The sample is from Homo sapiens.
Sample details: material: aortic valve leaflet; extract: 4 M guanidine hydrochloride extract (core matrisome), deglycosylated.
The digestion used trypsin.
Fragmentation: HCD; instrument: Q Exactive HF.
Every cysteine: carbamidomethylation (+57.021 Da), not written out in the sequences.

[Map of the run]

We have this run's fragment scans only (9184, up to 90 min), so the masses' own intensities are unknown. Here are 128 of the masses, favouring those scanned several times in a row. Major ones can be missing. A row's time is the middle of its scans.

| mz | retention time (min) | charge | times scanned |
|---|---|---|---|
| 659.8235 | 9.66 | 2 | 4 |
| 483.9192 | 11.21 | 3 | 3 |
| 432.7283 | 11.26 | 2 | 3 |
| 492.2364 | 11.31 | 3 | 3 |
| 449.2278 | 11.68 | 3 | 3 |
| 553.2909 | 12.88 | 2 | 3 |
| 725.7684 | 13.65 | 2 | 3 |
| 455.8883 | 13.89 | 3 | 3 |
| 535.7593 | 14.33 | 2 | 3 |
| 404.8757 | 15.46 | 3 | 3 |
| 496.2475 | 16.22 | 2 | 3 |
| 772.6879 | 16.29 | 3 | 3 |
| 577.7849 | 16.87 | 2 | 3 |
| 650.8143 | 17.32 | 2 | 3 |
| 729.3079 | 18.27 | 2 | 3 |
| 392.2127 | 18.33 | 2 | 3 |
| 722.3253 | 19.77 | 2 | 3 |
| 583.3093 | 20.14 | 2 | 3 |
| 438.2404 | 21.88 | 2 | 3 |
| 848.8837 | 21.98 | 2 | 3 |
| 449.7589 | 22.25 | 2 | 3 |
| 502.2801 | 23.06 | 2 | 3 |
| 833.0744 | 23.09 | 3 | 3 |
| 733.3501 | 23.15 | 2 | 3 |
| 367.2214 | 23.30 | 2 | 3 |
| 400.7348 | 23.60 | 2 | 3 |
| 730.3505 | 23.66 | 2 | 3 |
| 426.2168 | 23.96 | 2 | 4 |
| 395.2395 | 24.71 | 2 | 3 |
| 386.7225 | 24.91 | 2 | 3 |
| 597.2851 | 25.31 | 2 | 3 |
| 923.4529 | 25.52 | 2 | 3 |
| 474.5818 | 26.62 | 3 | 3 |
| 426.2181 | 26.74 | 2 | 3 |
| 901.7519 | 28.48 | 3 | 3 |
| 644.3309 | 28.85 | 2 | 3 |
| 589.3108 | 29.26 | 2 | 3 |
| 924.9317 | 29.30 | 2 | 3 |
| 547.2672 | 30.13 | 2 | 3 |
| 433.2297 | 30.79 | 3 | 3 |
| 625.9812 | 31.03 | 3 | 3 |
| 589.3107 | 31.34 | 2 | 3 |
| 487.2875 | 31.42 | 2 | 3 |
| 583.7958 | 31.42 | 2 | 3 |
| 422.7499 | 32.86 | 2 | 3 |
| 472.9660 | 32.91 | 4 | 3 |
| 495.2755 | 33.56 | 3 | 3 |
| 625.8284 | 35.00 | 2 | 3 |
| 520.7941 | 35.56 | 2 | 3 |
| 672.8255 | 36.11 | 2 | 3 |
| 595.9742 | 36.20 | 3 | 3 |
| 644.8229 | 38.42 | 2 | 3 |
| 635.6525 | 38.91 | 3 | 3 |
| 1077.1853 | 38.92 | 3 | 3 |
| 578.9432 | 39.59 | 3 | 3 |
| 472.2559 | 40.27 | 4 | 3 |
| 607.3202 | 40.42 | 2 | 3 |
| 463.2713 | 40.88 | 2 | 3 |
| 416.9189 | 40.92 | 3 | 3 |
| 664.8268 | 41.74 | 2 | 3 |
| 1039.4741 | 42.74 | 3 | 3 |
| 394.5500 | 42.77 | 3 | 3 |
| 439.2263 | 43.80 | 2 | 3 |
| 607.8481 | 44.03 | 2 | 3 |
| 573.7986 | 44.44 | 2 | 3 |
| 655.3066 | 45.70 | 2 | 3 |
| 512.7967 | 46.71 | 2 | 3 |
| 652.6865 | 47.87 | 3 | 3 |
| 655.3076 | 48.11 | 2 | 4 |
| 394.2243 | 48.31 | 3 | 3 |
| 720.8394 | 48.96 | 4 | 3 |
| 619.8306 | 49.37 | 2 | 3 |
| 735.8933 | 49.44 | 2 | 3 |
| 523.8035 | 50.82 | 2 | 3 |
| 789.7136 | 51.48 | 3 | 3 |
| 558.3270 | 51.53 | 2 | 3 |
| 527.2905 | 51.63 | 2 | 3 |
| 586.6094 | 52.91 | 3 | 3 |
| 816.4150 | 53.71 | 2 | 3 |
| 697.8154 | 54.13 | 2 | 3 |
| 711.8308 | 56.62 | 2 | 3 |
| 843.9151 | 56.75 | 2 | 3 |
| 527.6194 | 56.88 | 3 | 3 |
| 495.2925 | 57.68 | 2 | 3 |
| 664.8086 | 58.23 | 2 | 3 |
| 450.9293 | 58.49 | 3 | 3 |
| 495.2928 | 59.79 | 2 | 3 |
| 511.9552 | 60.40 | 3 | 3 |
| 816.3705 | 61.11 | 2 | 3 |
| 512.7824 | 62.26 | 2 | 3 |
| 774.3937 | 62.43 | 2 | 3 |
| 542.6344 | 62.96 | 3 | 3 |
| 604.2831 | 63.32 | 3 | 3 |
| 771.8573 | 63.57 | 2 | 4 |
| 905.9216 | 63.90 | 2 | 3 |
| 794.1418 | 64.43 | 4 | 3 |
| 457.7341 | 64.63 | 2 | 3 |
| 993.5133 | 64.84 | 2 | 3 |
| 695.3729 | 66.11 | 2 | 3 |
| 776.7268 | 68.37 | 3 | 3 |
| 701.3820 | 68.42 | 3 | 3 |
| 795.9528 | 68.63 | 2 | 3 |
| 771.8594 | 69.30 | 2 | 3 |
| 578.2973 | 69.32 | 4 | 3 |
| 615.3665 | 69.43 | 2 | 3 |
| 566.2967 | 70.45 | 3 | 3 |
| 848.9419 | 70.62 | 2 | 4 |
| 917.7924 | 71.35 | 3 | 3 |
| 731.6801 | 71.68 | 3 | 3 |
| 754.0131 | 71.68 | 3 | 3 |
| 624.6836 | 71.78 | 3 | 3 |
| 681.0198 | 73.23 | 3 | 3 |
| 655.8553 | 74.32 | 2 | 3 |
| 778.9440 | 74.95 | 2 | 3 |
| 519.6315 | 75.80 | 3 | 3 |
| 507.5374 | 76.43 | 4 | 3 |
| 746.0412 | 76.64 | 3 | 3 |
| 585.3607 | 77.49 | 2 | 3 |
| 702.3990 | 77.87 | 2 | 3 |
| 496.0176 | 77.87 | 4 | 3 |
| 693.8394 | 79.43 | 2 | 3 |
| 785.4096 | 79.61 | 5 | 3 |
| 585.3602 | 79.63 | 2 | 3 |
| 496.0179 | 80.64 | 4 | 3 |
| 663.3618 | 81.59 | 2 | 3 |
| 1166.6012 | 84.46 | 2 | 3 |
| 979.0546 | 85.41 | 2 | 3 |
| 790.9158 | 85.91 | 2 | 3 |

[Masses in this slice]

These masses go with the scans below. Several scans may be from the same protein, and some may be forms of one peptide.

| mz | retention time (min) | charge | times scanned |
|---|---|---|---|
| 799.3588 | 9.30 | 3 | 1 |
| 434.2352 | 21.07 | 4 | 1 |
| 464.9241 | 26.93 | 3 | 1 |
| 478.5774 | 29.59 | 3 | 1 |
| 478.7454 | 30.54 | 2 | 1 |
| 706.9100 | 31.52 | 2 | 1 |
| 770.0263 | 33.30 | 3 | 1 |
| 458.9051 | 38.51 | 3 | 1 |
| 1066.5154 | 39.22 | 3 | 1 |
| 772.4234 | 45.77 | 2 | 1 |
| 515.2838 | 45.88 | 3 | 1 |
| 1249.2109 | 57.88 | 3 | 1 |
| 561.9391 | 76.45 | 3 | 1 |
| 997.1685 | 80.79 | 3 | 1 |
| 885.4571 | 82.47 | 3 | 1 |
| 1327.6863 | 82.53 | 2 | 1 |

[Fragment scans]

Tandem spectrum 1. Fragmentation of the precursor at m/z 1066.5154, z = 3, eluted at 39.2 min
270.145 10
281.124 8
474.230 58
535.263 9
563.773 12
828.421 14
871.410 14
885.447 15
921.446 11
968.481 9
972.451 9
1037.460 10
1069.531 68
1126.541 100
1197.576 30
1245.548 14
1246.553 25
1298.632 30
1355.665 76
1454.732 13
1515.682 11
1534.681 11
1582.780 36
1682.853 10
Rank 1: GPSGPP(ox)GPDGNKGEPGVVGAVGTAGPSGPSGLP(ox)GER
Conf.: 30%
Ion assignments: b4-H2O (281.12), y4 (474.23), y11^2+ (535.26), y12^2+ (563.77), y8 (828.42), y9 (885.45), y11 (1069.53), y12 (1126.54), y13 (1197.58), b14-H2O (1245.55), b14-NH3 (1246.55), y14 (1298.63), y15 (1355.67), y16 (1454.73), y18 (1582.78)

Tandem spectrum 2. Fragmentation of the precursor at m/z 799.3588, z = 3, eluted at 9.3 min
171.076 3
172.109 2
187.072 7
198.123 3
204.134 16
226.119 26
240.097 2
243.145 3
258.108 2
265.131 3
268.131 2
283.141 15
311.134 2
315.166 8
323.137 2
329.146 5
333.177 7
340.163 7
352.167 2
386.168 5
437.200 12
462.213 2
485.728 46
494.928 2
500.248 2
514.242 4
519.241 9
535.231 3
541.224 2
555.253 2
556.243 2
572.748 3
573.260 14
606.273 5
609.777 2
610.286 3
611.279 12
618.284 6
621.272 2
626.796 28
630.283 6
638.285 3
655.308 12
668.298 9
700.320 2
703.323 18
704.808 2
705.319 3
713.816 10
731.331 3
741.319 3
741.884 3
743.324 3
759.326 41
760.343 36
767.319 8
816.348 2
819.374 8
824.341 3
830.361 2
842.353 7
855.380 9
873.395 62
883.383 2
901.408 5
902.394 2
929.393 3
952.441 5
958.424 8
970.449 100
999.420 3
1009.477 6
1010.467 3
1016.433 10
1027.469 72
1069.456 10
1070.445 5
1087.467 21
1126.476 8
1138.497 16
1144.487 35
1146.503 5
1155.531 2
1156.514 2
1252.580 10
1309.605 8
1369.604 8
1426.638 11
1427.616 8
Rank 1: GESGNKGEP(ox)GSAGPQGPP(ox)GPSGEEGK
Conf.: 75%
Ion assignments: internal-P(ox)G (171.08), b2 (187.07), internal-PQ-CO (198.12), y2 (204.13), internal-PQ (226.12), internal-P(ox)GS-H2O (240.10), internal-NK (243.15), internal-P(ox)GS (258.11), internal-GPP(ox) (268.13), internal-GPQ (283.14), y3-H2O (315.17), internal-P(ox)GSA (329.15), y3 (333.18), internal-GPQG (340.16), y7^2+ (352.17), internal-P(ox)GSAG (386.17), y9^2+ (437.20), y4 (462.21), y10^2+ (485.73), y11^2+ (514.24), y5 (519.24), b12-H2O^2+ (535.23), internal-P(ox)GPSGE (541.22), b6-H2O (555.25), b6-NH3 (556.24), b13^2+ (572.75), b6 (573.26), y6 (606.27), y13-NH3^2+ (618.28), b14^2+ (621.27), y13^2+ (626.80), b7 (630.28), y14^2+ (655.31), y7 (703.32), b16-H2O^2+ (704.81), b16^2+ (713.82), a8 (731.33), b8-H2O (741.32), y8-NH3 (743.32), b8 (759.33), y8 (760.34), y18^2+ (819.37), y9-H2O (855.38), y9 (873.40), b10 (929.39), y10-H2O (952.44), y10 (970.45), b11 (1016.43), y11 (1027.47), b12-H2O (1069.46), b12-NH3 (1070.45), b12 (1087.47), b13-H2O (1126.48), y12-NH3 (1138.50), b13 (1144.49), y12 (1155.53), y13 (1252.58), y14 (1309.61), b15 (1369.60), b16 (1426.64)

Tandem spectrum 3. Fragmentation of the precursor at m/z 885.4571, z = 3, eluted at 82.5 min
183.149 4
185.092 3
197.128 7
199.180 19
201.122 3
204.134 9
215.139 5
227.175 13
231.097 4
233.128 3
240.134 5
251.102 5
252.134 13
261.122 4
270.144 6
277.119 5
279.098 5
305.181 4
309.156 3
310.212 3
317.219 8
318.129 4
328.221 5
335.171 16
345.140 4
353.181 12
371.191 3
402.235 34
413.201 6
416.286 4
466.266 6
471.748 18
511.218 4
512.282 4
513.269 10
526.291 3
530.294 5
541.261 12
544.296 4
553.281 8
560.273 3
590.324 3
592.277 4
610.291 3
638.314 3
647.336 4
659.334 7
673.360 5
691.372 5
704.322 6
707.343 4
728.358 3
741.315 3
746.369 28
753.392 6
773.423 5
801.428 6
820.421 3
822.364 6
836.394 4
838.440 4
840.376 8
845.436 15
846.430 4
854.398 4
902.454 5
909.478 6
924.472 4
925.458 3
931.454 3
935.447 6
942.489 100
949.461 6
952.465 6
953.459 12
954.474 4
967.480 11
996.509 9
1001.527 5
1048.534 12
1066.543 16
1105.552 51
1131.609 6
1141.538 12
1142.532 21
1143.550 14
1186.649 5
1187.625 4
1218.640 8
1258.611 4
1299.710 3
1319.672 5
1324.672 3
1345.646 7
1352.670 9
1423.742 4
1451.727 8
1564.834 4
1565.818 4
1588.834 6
Rank 1: IITESFFEVPATTIYPVSEQPSAK
Conf.: 99%
Ion assignments: internal-PS (185.09), internal-VP (197.13), a2 (199.18), y2-NH3 (201.12), internal-IT (215.14), b2 (227.18), internal-TE (231.10), internal-YP-CO (233.13), internal-PAT-H2O (252.13), internal-YP (261.12), internal-PAT (270.14), internal-FE (277.12), y3 (305.18), b3-H2O (310.21), internal-TES (318.13), b3 (328.22), internal-SEQ (345.14), internal-PATT (371.19), y4 (402.24), internal-PVSE (413.20), y9^2+ (471.75), internal-ESFF (511.22), y5-H2O (512.28), y5-NH3 (513.27), b5-H2O (526.29), y5 (530.29), internal-PVSEQ (541.26), b5 (544.30), y10^2+ (553.28), internal-PVSEQP (638.31), internal-PATTIY (647.34), y6 (659.33), b6-H2O (673.36), b6 (691.37), y7-H2O (728.36), y7 (746.37), b7-H2O (820.42), b7 (838.44), y8 (845.44), y9-H2O (924.47), y9-NH3 (925.46), y9 (942.49), b8-H2O (949.46), b8 (967.48), b9-H2O (1048.53), b9 (1066.54), y10 (1105.55), y11 (1218.64), y12 (1319.67), y15 (1588.83)

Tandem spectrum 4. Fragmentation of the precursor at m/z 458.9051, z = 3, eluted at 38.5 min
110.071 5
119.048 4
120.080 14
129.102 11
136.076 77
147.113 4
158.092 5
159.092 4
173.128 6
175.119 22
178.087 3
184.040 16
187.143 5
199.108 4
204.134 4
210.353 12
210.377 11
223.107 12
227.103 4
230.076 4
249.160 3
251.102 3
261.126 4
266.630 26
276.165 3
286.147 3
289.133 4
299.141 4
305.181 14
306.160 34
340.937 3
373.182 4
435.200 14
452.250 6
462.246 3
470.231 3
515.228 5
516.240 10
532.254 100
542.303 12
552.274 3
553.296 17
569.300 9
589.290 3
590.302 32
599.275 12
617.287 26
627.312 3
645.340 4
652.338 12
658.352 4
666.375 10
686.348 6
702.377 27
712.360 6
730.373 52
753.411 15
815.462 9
Rank 1: ERTETLIPEMR
Conf.: 99%
Ion assignments: y1-NH3 (158.09), y1 (175.12), internal-PE-CO (199.11), internal-PE (227.10), y4^2+ (266.63), b2 (286.15), y2-NH3 (289.13), y2 (306.16), y3 (435.20), b8-NH3^2+ (462.25), y4-NH3 (515.23), b4 (516.24), y4 (532.25), a5 (589.29), b5-H2O (599.28), b5 (617.29), y5 (645.34), a6 (702.38), b6-H2O (712.36), b6 (730.37)

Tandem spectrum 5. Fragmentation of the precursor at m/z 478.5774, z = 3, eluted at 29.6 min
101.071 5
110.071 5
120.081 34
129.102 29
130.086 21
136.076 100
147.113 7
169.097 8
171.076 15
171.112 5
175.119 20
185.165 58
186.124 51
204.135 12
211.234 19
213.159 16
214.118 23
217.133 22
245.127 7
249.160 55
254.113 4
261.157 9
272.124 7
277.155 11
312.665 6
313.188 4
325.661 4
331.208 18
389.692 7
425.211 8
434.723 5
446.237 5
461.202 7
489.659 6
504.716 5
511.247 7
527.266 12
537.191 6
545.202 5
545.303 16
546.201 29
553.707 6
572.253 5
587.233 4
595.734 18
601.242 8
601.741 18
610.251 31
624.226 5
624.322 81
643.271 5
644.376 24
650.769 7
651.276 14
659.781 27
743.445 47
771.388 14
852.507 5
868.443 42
Rank 1: YLSTTPFPSQHR
Conf.: 99%
Ion assignments: Imm-Q (101.07), Imm-H (110.07), Imm-F (120.08), Imm-Y (136.08), y1 (175.12), a2 (249.16), b2 (277.16), y5^2+ (312.67), y7^2+ (434.72), y4 (527.27), y5 (624.32), y6 (771.39), y7 (868.44)

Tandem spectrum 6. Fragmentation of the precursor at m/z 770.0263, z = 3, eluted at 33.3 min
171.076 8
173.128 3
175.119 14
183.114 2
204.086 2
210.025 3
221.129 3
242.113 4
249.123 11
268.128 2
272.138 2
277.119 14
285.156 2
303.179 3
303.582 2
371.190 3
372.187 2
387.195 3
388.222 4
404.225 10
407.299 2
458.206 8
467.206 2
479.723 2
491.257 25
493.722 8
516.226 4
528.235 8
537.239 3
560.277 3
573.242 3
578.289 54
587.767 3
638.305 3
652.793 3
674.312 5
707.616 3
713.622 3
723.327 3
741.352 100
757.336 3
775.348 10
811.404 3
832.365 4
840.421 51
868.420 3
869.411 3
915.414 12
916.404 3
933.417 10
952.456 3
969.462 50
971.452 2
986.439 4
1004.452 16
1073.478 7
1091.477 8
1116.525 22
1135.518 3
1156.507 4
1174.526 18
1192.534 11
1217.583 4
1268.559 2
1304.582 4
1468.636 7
Rank 1: KEEEGTTGTASTFEVYSSTQR
Conf.: 99%
Ion assignments: y1 (175.12), internal-TF-CO (221.13), internal-TF (249.12), internal-FE (277.12), y2 (303.18), b3 (387.20), y3 (404.23), b9-H2O^2+ (458.21), b9^2+ (467.21), y4 (491.26), b10-H2O^2+ (493.72), b4 (516.23), b11-H2O^2+ (537.24), y5-H2O (560.28), b5 (573.24), y5 (578.29), b12-H2O^2+ (587.77), y6 (741.35), b7-H2O (757.34), b7 (775.35), b8 (832.37), y7 (840.42), y16^2+ (868.42), b9-H2O (915.41), b9-NH3 (916.40), b9 (933.42), y8 (969.46), b10-H2O (986.44), b10 (1004.45), b11-H2O (1073.48), b11 (1091.48), y9 (1116.53), b12-H2O (1174.53), b12 (1192.53), y10 (1217.58), b14 (1468.64)

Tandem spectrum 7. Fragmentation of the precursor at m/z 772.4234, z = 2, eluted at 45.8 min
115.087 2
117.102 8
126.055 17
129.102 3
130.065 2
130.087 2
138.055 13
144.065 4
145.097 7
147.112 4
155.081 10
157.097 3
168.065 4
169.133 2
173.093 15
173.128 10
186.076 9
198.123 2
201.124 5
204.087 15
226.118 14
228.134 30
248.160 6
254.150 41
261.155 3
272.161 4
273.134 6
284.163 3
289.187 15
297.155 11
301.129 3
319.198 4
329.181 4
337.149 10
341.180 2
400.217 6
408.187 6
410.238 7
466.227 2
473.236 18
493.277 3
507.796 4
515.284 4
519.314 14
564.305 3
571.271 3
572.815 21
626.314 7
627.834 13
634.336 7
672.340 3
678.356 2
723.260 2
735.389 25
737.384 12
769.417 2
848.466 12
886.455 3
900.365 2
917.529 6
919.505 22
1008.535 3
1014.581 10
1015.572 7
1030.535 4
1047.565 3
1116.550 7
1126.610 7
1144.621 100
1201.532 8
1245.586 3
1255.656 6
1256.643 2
Rank 1: ATVQPQAITDSLATK
Conf.: 99%
Ion assignments: y1-H2O (129.10), y1-NH3 (130.09), a2 (145.10), y1 (147.11), b2-H2O (155.08), b2 (173.09), internal-TV-CO (173.13), internal-QP-CO (198.12), internal-TV (201.12), internal-QP (226.12), internal-VQ (228.13), y2 (248.16), b3-H2O (254.15), b3 (272.16), internal-PQA (297.16), y3 (319.20), internal-TVQ (329.18), b4 (400.22), internal-PQAI (410.24), y10-H2O^2+ (515.28), y5 (519.31), y11-NH3^2+ (564.31), y11^2+ (572.82), internal-PQAITD (626.31), y12-H2O^2+ (627.83), y6 (634.34), b7-H2O (678.36), y7 (735.39), y8 (848.47), y9 (919.51), y10-NH3 (1030.54), y10 (1047.57), y11-H2O (1126.61), y11 (1144.62), y12-NH3 (1255.66)

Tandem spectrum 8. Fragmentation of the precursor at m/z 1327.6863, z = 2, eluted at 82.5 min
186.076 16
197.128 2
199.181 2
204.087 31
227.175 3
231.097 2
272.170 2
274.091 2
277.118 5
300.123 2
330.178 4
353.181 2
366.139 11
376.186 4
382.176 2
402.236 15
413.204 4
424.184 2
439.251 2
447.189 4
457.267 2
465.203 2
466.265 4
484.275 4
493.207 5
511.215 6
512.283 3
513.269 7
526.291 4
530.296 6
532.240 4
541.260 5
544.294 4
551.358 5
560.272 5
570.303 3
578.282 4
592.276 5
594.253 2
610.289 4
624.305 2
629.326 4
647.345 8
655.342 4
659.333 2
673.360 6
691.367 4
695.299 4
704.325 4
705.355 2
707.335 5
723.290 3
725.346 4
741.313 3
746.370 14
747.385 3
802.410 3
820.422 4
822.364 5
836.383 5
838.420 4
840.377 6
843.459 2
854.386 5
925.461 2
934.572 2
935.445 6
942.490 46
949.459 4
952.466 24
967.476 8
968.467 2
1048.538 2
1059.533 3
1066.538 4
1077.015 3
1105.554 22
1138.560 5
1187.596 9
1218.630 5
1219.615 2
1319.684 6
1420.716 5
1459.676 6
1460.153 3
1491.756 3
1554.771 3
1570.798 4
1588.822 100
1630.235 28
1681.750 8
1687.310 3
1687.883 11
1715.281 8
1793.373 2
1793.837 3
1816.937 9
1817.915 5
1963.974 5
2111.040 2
Same neutral mass as scan 3, in a different charge state and at about the same time. Recurring here: scan 3's y5, y6, y7, y9, y10, y11, y12 and y15.
Rank 1: IITESFFEVPATTIYPVSEQPSAK
Conf.: 99%
Ion assignments: internal-VP (197.13), a2 (199.18), b2 (227.18), internal-TE (231.10), internal-FE (277.12), internal-FEV (376.19), internal-SFF (382.18), y4 (402.24), internal-PVSE (413.20), internal-FFE (424.18), b4-H2O (439.25), b4 (457.27), internal-PATTI (484.28), internal-ESFF (511.22), y5-H2O (512.28), y5-NH3 (513.27), b5-H2O (526.29), y5 (530.30), internal-PVSEQ (541.26), b5 (544.29), y6 (659.33), b6-H2O (673.36), b6 (691.37), y7 (746.37), b7-H2O (820.42), b7 (838.42), y9-NH3 (925.46), y9 (942.49), b8-H2O (949.46), b8 (967.48), b9-H2O (1048.54), b9 (1066.54), y10 (1105.55), y11 (1218.63), y12 (1319.68), y13 (1420.72), y14 (1491.76), y15-H2O (1570.80), y15 (1588.82), y16 (1687.88), y17 (1816.94), y18 (1963.97), y19 (2111.04)

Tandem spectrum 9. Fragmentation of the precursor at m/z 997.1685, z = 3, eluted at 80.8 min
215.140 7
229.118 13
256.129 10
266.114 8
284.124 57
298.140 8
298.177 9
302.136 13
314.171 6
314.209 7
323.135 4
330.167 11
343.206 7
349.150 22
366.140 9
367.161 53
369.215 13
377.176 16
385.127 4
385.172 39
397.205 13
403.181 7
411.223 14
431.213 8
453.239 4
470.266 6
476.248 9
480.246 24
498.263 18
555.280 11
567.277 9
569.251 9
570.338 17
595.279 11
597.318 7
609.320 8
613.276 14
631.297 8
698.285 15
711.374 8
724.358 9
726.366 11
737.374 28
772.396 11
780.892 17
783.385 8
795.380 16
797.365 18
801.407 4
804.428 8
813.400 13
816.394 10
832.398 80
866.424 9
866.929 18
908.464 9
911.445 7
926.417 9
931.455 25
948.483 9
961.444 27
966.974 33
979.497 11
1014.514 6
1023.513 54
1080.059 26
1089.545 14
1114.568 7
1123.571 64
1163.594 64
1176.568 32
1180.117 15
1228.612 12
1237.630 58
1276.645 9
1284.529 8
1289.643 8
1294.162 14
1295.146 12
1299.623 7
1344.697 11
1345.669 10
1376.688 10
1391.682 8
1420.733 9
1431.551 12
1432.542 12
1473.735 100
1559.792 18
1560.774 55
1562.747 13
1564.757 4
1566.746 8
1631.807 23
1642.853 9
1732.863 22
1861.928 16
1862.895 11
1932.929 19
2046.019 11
Rank 1: EATTIDLSILAETASPSLSKEPQMVSDR
Conf.: 99%
Ion assignments: internal-TI (215.14), internal-ID (229.12), internal-ASP (256.13), b3-H2O (284.12), internal-PSL (298.18), b3 (302.14), internal-LAE (314.17), internal-LSI (314.21), internal-TID (330.17), y3 (377.18), b4-H2O (385.17), b4 (403.18), internal-TTID (431.21), y4 (476.25), b5-H2O (498.26), b6-H2O (613.28), b6 (631.30), b7-H2O (726.37), y13^2+ (737.37), y14^2+ (780.89), b8-H2O (813.40), y7 (832.40), y16^2+ (866.93), y17^2+ (931.46), y8 (961.44), y18^2+ (966.97), y19-H2O^2+ (1014.51), y19^2+ (1023.51), y20^2+ (1080.06), y9 (1089.55), y21-H2O^2+ (1114.57), y21^2+ (1123.57), y10 (1176.57), y22^2+ (1180.12), y23-H2O^2+ (1228.61), y23^2+ (1237.63), y11 (1289.64), y24^2+ (1294.16), y25^2+ (1344.70), y12 (1376.69), y13 (1473.74), y14 (1560.77), y15 (1631.81), y16 (1732.86), y17 (1861.93), y18 (1932.93), y19 (2046.02)

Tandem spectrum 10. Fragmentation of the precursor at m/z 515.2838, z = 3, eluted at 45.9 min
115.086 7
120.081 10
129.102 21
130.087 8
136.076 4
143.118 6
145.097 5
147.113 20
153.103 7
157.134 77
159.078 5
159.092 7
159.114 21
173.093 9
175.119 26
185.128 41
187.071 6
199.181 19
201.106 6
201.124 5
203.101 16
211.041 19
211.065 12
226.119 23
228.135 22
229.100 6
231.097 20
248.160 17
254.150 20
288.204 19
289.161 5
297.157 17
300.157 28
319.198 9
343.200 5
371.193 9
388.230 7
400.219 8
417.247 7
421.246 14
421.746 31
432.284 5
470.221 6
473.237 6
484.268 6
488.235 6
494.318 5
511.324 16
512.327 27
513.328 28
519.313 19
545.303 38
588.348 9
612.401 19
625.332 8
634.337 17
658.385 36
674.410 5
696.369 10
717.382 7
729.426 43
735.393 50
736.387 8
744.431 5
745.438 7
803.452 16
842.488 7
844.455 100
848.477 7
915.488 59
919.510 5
The same neutral mass as scan 7, at another charge and at about the same time. Shared peaks include that scan's y1, y2, y3, y5, y6, y7, y8 and y9.
Rank 1: ATVQPQAITDSLATK
Conf.: 99%
Ion assignments: y1-H2O (129.10), y1-NH3 (130.09), a2 (145.10), y1 (147.11), b2 (173.09), y2 (248.16), b3-H2O (254.15), y3 (319.20), b4 (400.22), y4 (432.28), y5 (519.31), b6 (625.33), y6 (634.34), b7 (696.37), y7-H2O (717.38), y7 (735.39), y8 (848.48), y9 (919.51)

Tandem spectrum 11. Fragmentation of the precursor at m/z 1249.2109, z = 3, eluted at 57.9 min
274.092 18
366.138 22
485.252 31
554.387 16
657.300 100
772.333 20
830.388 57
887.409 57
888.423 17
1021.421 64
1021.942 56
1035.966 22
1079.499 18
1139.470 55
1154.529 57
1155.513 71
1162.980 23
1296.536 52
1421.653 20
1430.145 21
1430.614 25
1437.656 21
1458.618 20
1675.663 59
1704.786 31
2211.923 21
Rank 1: GPQGHQGPAGPP(ox)GP(ox)PGP(ox)P(ox)GP(ox)PGVSGGGYDFGYDGDFYR
Conf.: 10%
Could also be: GPQGHQGPAGP(ox)PGPP(ox)GP(ox)P(ox)GP(ox)PGVSGGGYDFGYDGDFYR (confidence 10%); GPQGHQGPAGP(ox)PGP(ox)PGP(ox)P(ox)GPP(ox)GVSGGGYDFGYDGDFYR (confidence 10%)
Same sequence; the site is what is uncertain.
Ion assignments, assuming the first: y3 (485.25), y5 (657.30), y6 (772.33), b9 (830.39), b10 (887.41), y19^2+ (1021.42), b23^2+ (1035.97), b24^2+ (1079.50), y9 (1139.47), b13 (1154.53), y22^2+ (1162.98), y25^2+ (1296.54), b16 (1421.65), y29^2+ (1458.62), y15 (1675.66), b19 (1704.79), y21 (2211.92)

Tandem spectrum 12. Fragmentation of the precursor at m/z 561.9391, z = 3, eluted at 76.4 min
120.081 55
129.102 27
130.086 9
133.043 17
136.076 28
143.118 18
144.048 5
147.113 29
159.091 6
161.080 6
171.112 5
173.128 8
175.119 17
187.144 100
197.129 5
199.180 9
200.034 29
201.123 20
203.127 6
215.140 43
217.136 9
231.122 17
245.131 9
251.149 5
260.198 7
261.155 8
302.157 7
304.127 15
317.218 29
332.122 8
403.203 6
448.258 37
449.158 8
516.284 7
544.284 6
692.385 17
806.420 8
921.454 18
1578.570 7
Rank 1: TLLN(deam)ASCDNMLMGIK isolated at M+2
Conf.: 85%
Ion assignments: y1-H2O (129.10), y1-NH3 (130.09), Imm-C(cam) (133.04), internal-GI-CO (143.12), y1 (147.11), internal-GI (171.11), a2 (187.14), b2-H2O (197.13), b2 (215.14), internal-ML-CO (217.14), internal-ML (245.13), y2 (260.20), y3 (317.22), y4 (448.26), y6 (692.39), y7 (806.42), y8 (921.45)

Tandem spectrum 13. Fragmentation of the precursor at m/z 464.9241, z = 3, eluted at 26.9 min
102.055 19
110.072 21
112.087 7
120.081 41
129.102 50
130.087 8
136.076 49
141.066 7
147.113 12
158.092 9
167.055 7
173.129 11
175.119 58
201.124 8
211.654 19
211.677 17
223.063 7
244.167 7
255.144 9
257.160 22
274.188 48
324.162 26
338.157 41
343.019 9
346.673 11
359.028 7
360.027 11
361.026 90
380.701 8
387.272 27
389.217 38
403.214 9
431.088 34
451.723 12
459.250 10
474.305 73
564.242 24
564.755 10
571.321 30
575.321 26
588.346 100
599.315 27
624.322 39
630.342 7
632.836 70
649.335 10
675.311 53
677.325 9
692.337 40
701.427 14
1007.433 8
Rank 1: KDRYEINSLVR
Conf.: 99%
Ion assignments: Imm-E (102.06), Imm-R-NH3 (112.09), Imm-Y (136.08), y1-NH3 (158.09), internal-SL-CO (173.13), y1 (175.12), internal-SL (201.12), y2-NH3 (257.16), y2 (274.19), b5-NH3^2+ (338.16), b5^2+ (346.67), y3 (387.27), b6^2+ (403.21), b7-NH3^2+ (451.72), precursor-NH3^3+ (459.25), y4 (474.31), internal-DRYE (564.24), y5-NH3 (571.32), y9^2+ (575.32), y5 (588.35), y10-NH3^2+ (624.32), y10^2+ (632.84), b5-NH3 (675.31), b5 (692.34), y6 (701.43)

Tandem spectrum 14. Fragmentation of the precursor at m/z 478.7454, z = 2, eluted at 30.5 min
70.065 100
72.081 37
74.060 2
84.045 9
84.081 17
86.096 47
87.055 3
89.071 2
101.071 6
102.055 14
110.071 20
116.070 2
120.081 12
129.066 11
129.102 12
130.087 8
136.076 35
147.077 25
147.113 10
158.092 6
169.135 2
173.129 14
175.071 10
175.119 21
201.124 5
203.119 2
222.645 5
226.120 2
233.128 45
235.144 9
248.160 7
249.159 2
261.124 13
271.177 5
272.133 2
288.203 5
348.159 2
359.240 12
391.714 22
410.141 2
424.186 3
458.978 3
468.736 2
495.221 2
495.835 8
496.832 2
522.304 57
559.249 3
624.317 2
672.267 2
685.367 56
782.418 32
Rank 1: SSPYYALR
Conf.: 99%
Ion assignments: Imm-P (70.07), Imm-L/I (86.10), Imm-Y (136.08), a2 (147.08), y1-NH3 (158.09), b2 (175.07), y1 (175.12), internal-PY-CO (233.13), internal-PY (261.12), y2-NH3 (271.18), y2 (288.20), y3 (359.24), y6^2+ (391.71), internal-PYY (424.19), internal-PYYA (495.22), y4 (522.30), y5 (685.37), y6 (782.42)

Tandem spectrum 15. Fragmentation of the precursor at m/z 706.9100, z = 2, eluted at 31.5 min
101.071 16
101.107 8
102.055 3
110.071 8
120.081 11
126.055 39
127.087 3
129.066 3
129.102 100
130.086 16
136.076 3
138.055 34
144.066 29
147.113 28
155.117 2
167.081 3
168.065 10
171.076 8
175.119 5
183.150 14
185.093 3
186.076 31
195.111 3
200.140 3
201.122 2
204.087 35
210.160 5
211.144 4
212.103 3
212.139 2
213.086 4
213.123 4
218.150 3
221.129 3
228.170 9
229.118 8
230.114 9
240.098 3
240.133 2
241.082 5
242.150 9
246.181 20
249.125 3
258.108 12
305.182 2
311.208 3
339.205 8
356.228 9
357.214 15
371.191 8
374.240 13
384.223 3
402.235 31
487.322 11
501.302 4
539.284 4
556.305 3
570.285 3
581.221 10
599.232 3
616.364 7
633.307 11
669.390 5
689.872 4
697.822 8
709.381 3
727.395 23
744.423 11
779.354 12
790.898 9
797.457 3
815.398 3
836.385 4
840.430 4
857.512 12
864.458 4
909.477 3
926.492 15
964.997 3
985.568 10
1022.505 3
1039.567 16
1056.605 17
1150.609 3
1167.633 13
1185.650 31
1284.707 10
Rank 1: KVEAQLQELQVK
Conf.: 99%
Ion assignments: Imm-Q (101.07), a1 (101.11), Imm-E (102.06), y1-H2O (129.10), y1-NH3 (130.09), y1 (147.11), b2-H2O (210.16), b2-NH3 (211.14), b2 (228.17), y2 (246.18), b3-H2O (339.21), y3-H2O (356.23), b3 (357.21), internal-LQE (371.19), y3 (374.24), y4 (487.32), b5-NH3 (539.28), b5 (556.31), y5 (616.36), b6 (669.39), y6-NH3 (727.40), y6 (744.42), b7 (797.46), y7 (857.51), b8-NH3 (909.48), b8 (926.49), y8 (985.57), b9 (1039.57), y9 (1056.61), b10-NH3 (1150.61), b10 (1167.63), y10 (1185.65), y11 (1284.71)

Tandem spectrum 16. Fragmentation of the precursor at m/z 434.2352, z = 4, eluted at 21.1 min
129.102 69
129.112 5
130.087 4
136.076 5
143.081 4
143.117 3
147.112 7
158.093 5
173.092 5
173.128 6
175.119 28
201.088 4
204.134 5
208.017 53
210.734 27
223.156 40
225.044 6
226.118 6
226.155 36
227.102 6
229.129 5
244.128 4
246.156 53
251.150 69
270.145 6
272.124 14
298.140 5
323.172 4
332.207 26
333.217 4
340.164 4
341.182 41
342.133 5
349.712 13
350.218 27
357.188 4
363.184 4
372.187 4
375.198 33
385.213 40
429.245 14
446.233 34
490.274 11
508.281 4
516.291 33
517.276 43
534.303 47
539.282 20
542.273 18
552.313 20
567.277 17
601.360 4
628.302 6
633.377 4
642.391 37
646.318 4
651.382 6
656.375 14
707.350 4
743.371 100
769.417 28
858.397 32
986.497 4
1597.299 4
Rank 1: HLVTTVPKDPEAAEAR
Conf.: 99%
Ion assignments: Imm-R (129.11), internal-AA (143.08), y1-NH3 (158.09), internal-EA-CO (173.09), y1 (175.12), internal-EA (201.09), a2 (223.16), internal-PK (226.16), internal-PE (227.10), y2-NH3 (229.13), internal-KD (244.13), y2 (246.16), b2 (251.15), internal-EAA (272.12), internal-PEA (298.14), b3-H2O (332.21), internal-PKD (341.18), b3 (350.22), y3-H2O (357.19), y7-H2O^2+ (363.18), y7^2+ (372.19), y3 (375.20), y4 (446.23), y5 (517.28), b5-H2O (534.30), y10^2+ (542.27), b5 (552.31), internal-PKDPE (567.28), y6-H2O (628.30), b6-H2O (633.38), y6 (646.32), b6 (651.38), y7 (743.37), y8 (858.40), y9 (986.50)

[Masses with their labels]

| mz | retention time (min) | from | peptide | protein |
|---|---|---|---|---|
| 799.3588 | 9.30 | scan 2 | GESGNKGEP(ox)GSAGPQGPP(ox)GPSGEEGK (uncertain) | COL1A2, if the peptide is right |
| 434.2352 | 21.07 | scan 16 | HLVTTVPKDPEAAEAR | VCAN |
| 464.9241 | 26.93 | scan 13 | KDRYEINSLVR | ACAN |
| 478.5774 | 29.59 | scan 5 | YLSTTPFPSQHR | VCAN |
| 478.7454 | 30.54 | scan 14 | SSPYYALR | CRTAC1 |
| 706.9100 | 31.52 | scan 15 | KVEAQLQELQVK | MYH9 |
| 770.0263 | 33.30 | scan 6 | KEEEGTTGTASTFEVYSSTQR | VCAN |
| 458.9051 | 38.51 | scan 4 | ERTETLIPEMR | VCAN |
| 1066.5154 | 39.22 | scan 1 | GPSGPP(ox)GPDGNKGEPGVVGAVGTAGPSGPSGLP(ox)GER (only a guess) | COL1A2, if the peptide is right |
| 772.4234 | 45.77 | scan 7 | ATVQPQAITDSLATK | VCAN |
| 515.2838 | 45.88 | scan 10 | ATVQPQAITDSLATK | VCAN |
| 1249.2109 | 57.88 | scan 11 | GPQGHQGPAGPP(ox)GP(ox)PGP(ox)P(ox)GP(ox)PGVSGGGYDFGYDGDFYR (only a guess) | COL1A2, if the peptide is right |
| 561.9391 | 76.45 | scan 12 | TLLN(deam)ASCDNMLMGIK isolated at M+2 | OLFML1 |
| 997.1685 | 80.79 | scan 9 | EATTIDLSILAETASPSLSKEPQMVSDR | VCAN |
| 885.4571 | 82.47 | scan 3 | IITESFFEVPATTIYPVSEQPSAK | VCAN |
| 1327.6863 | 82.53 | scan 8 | IITESFFEVPATTIYPVSEQPSAK | VCAN |

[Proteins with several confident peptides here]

- Scans 3, 4, 5, 6, 7, 8, 9, 10 and 16: 7 peptides of Versican core protein (VCAN, P13611). These scans cover residues 350-377, 408-422, 639-650, 685-695, 1415-1430, 1676-1699 and 1726-1746 of its 3396 residues.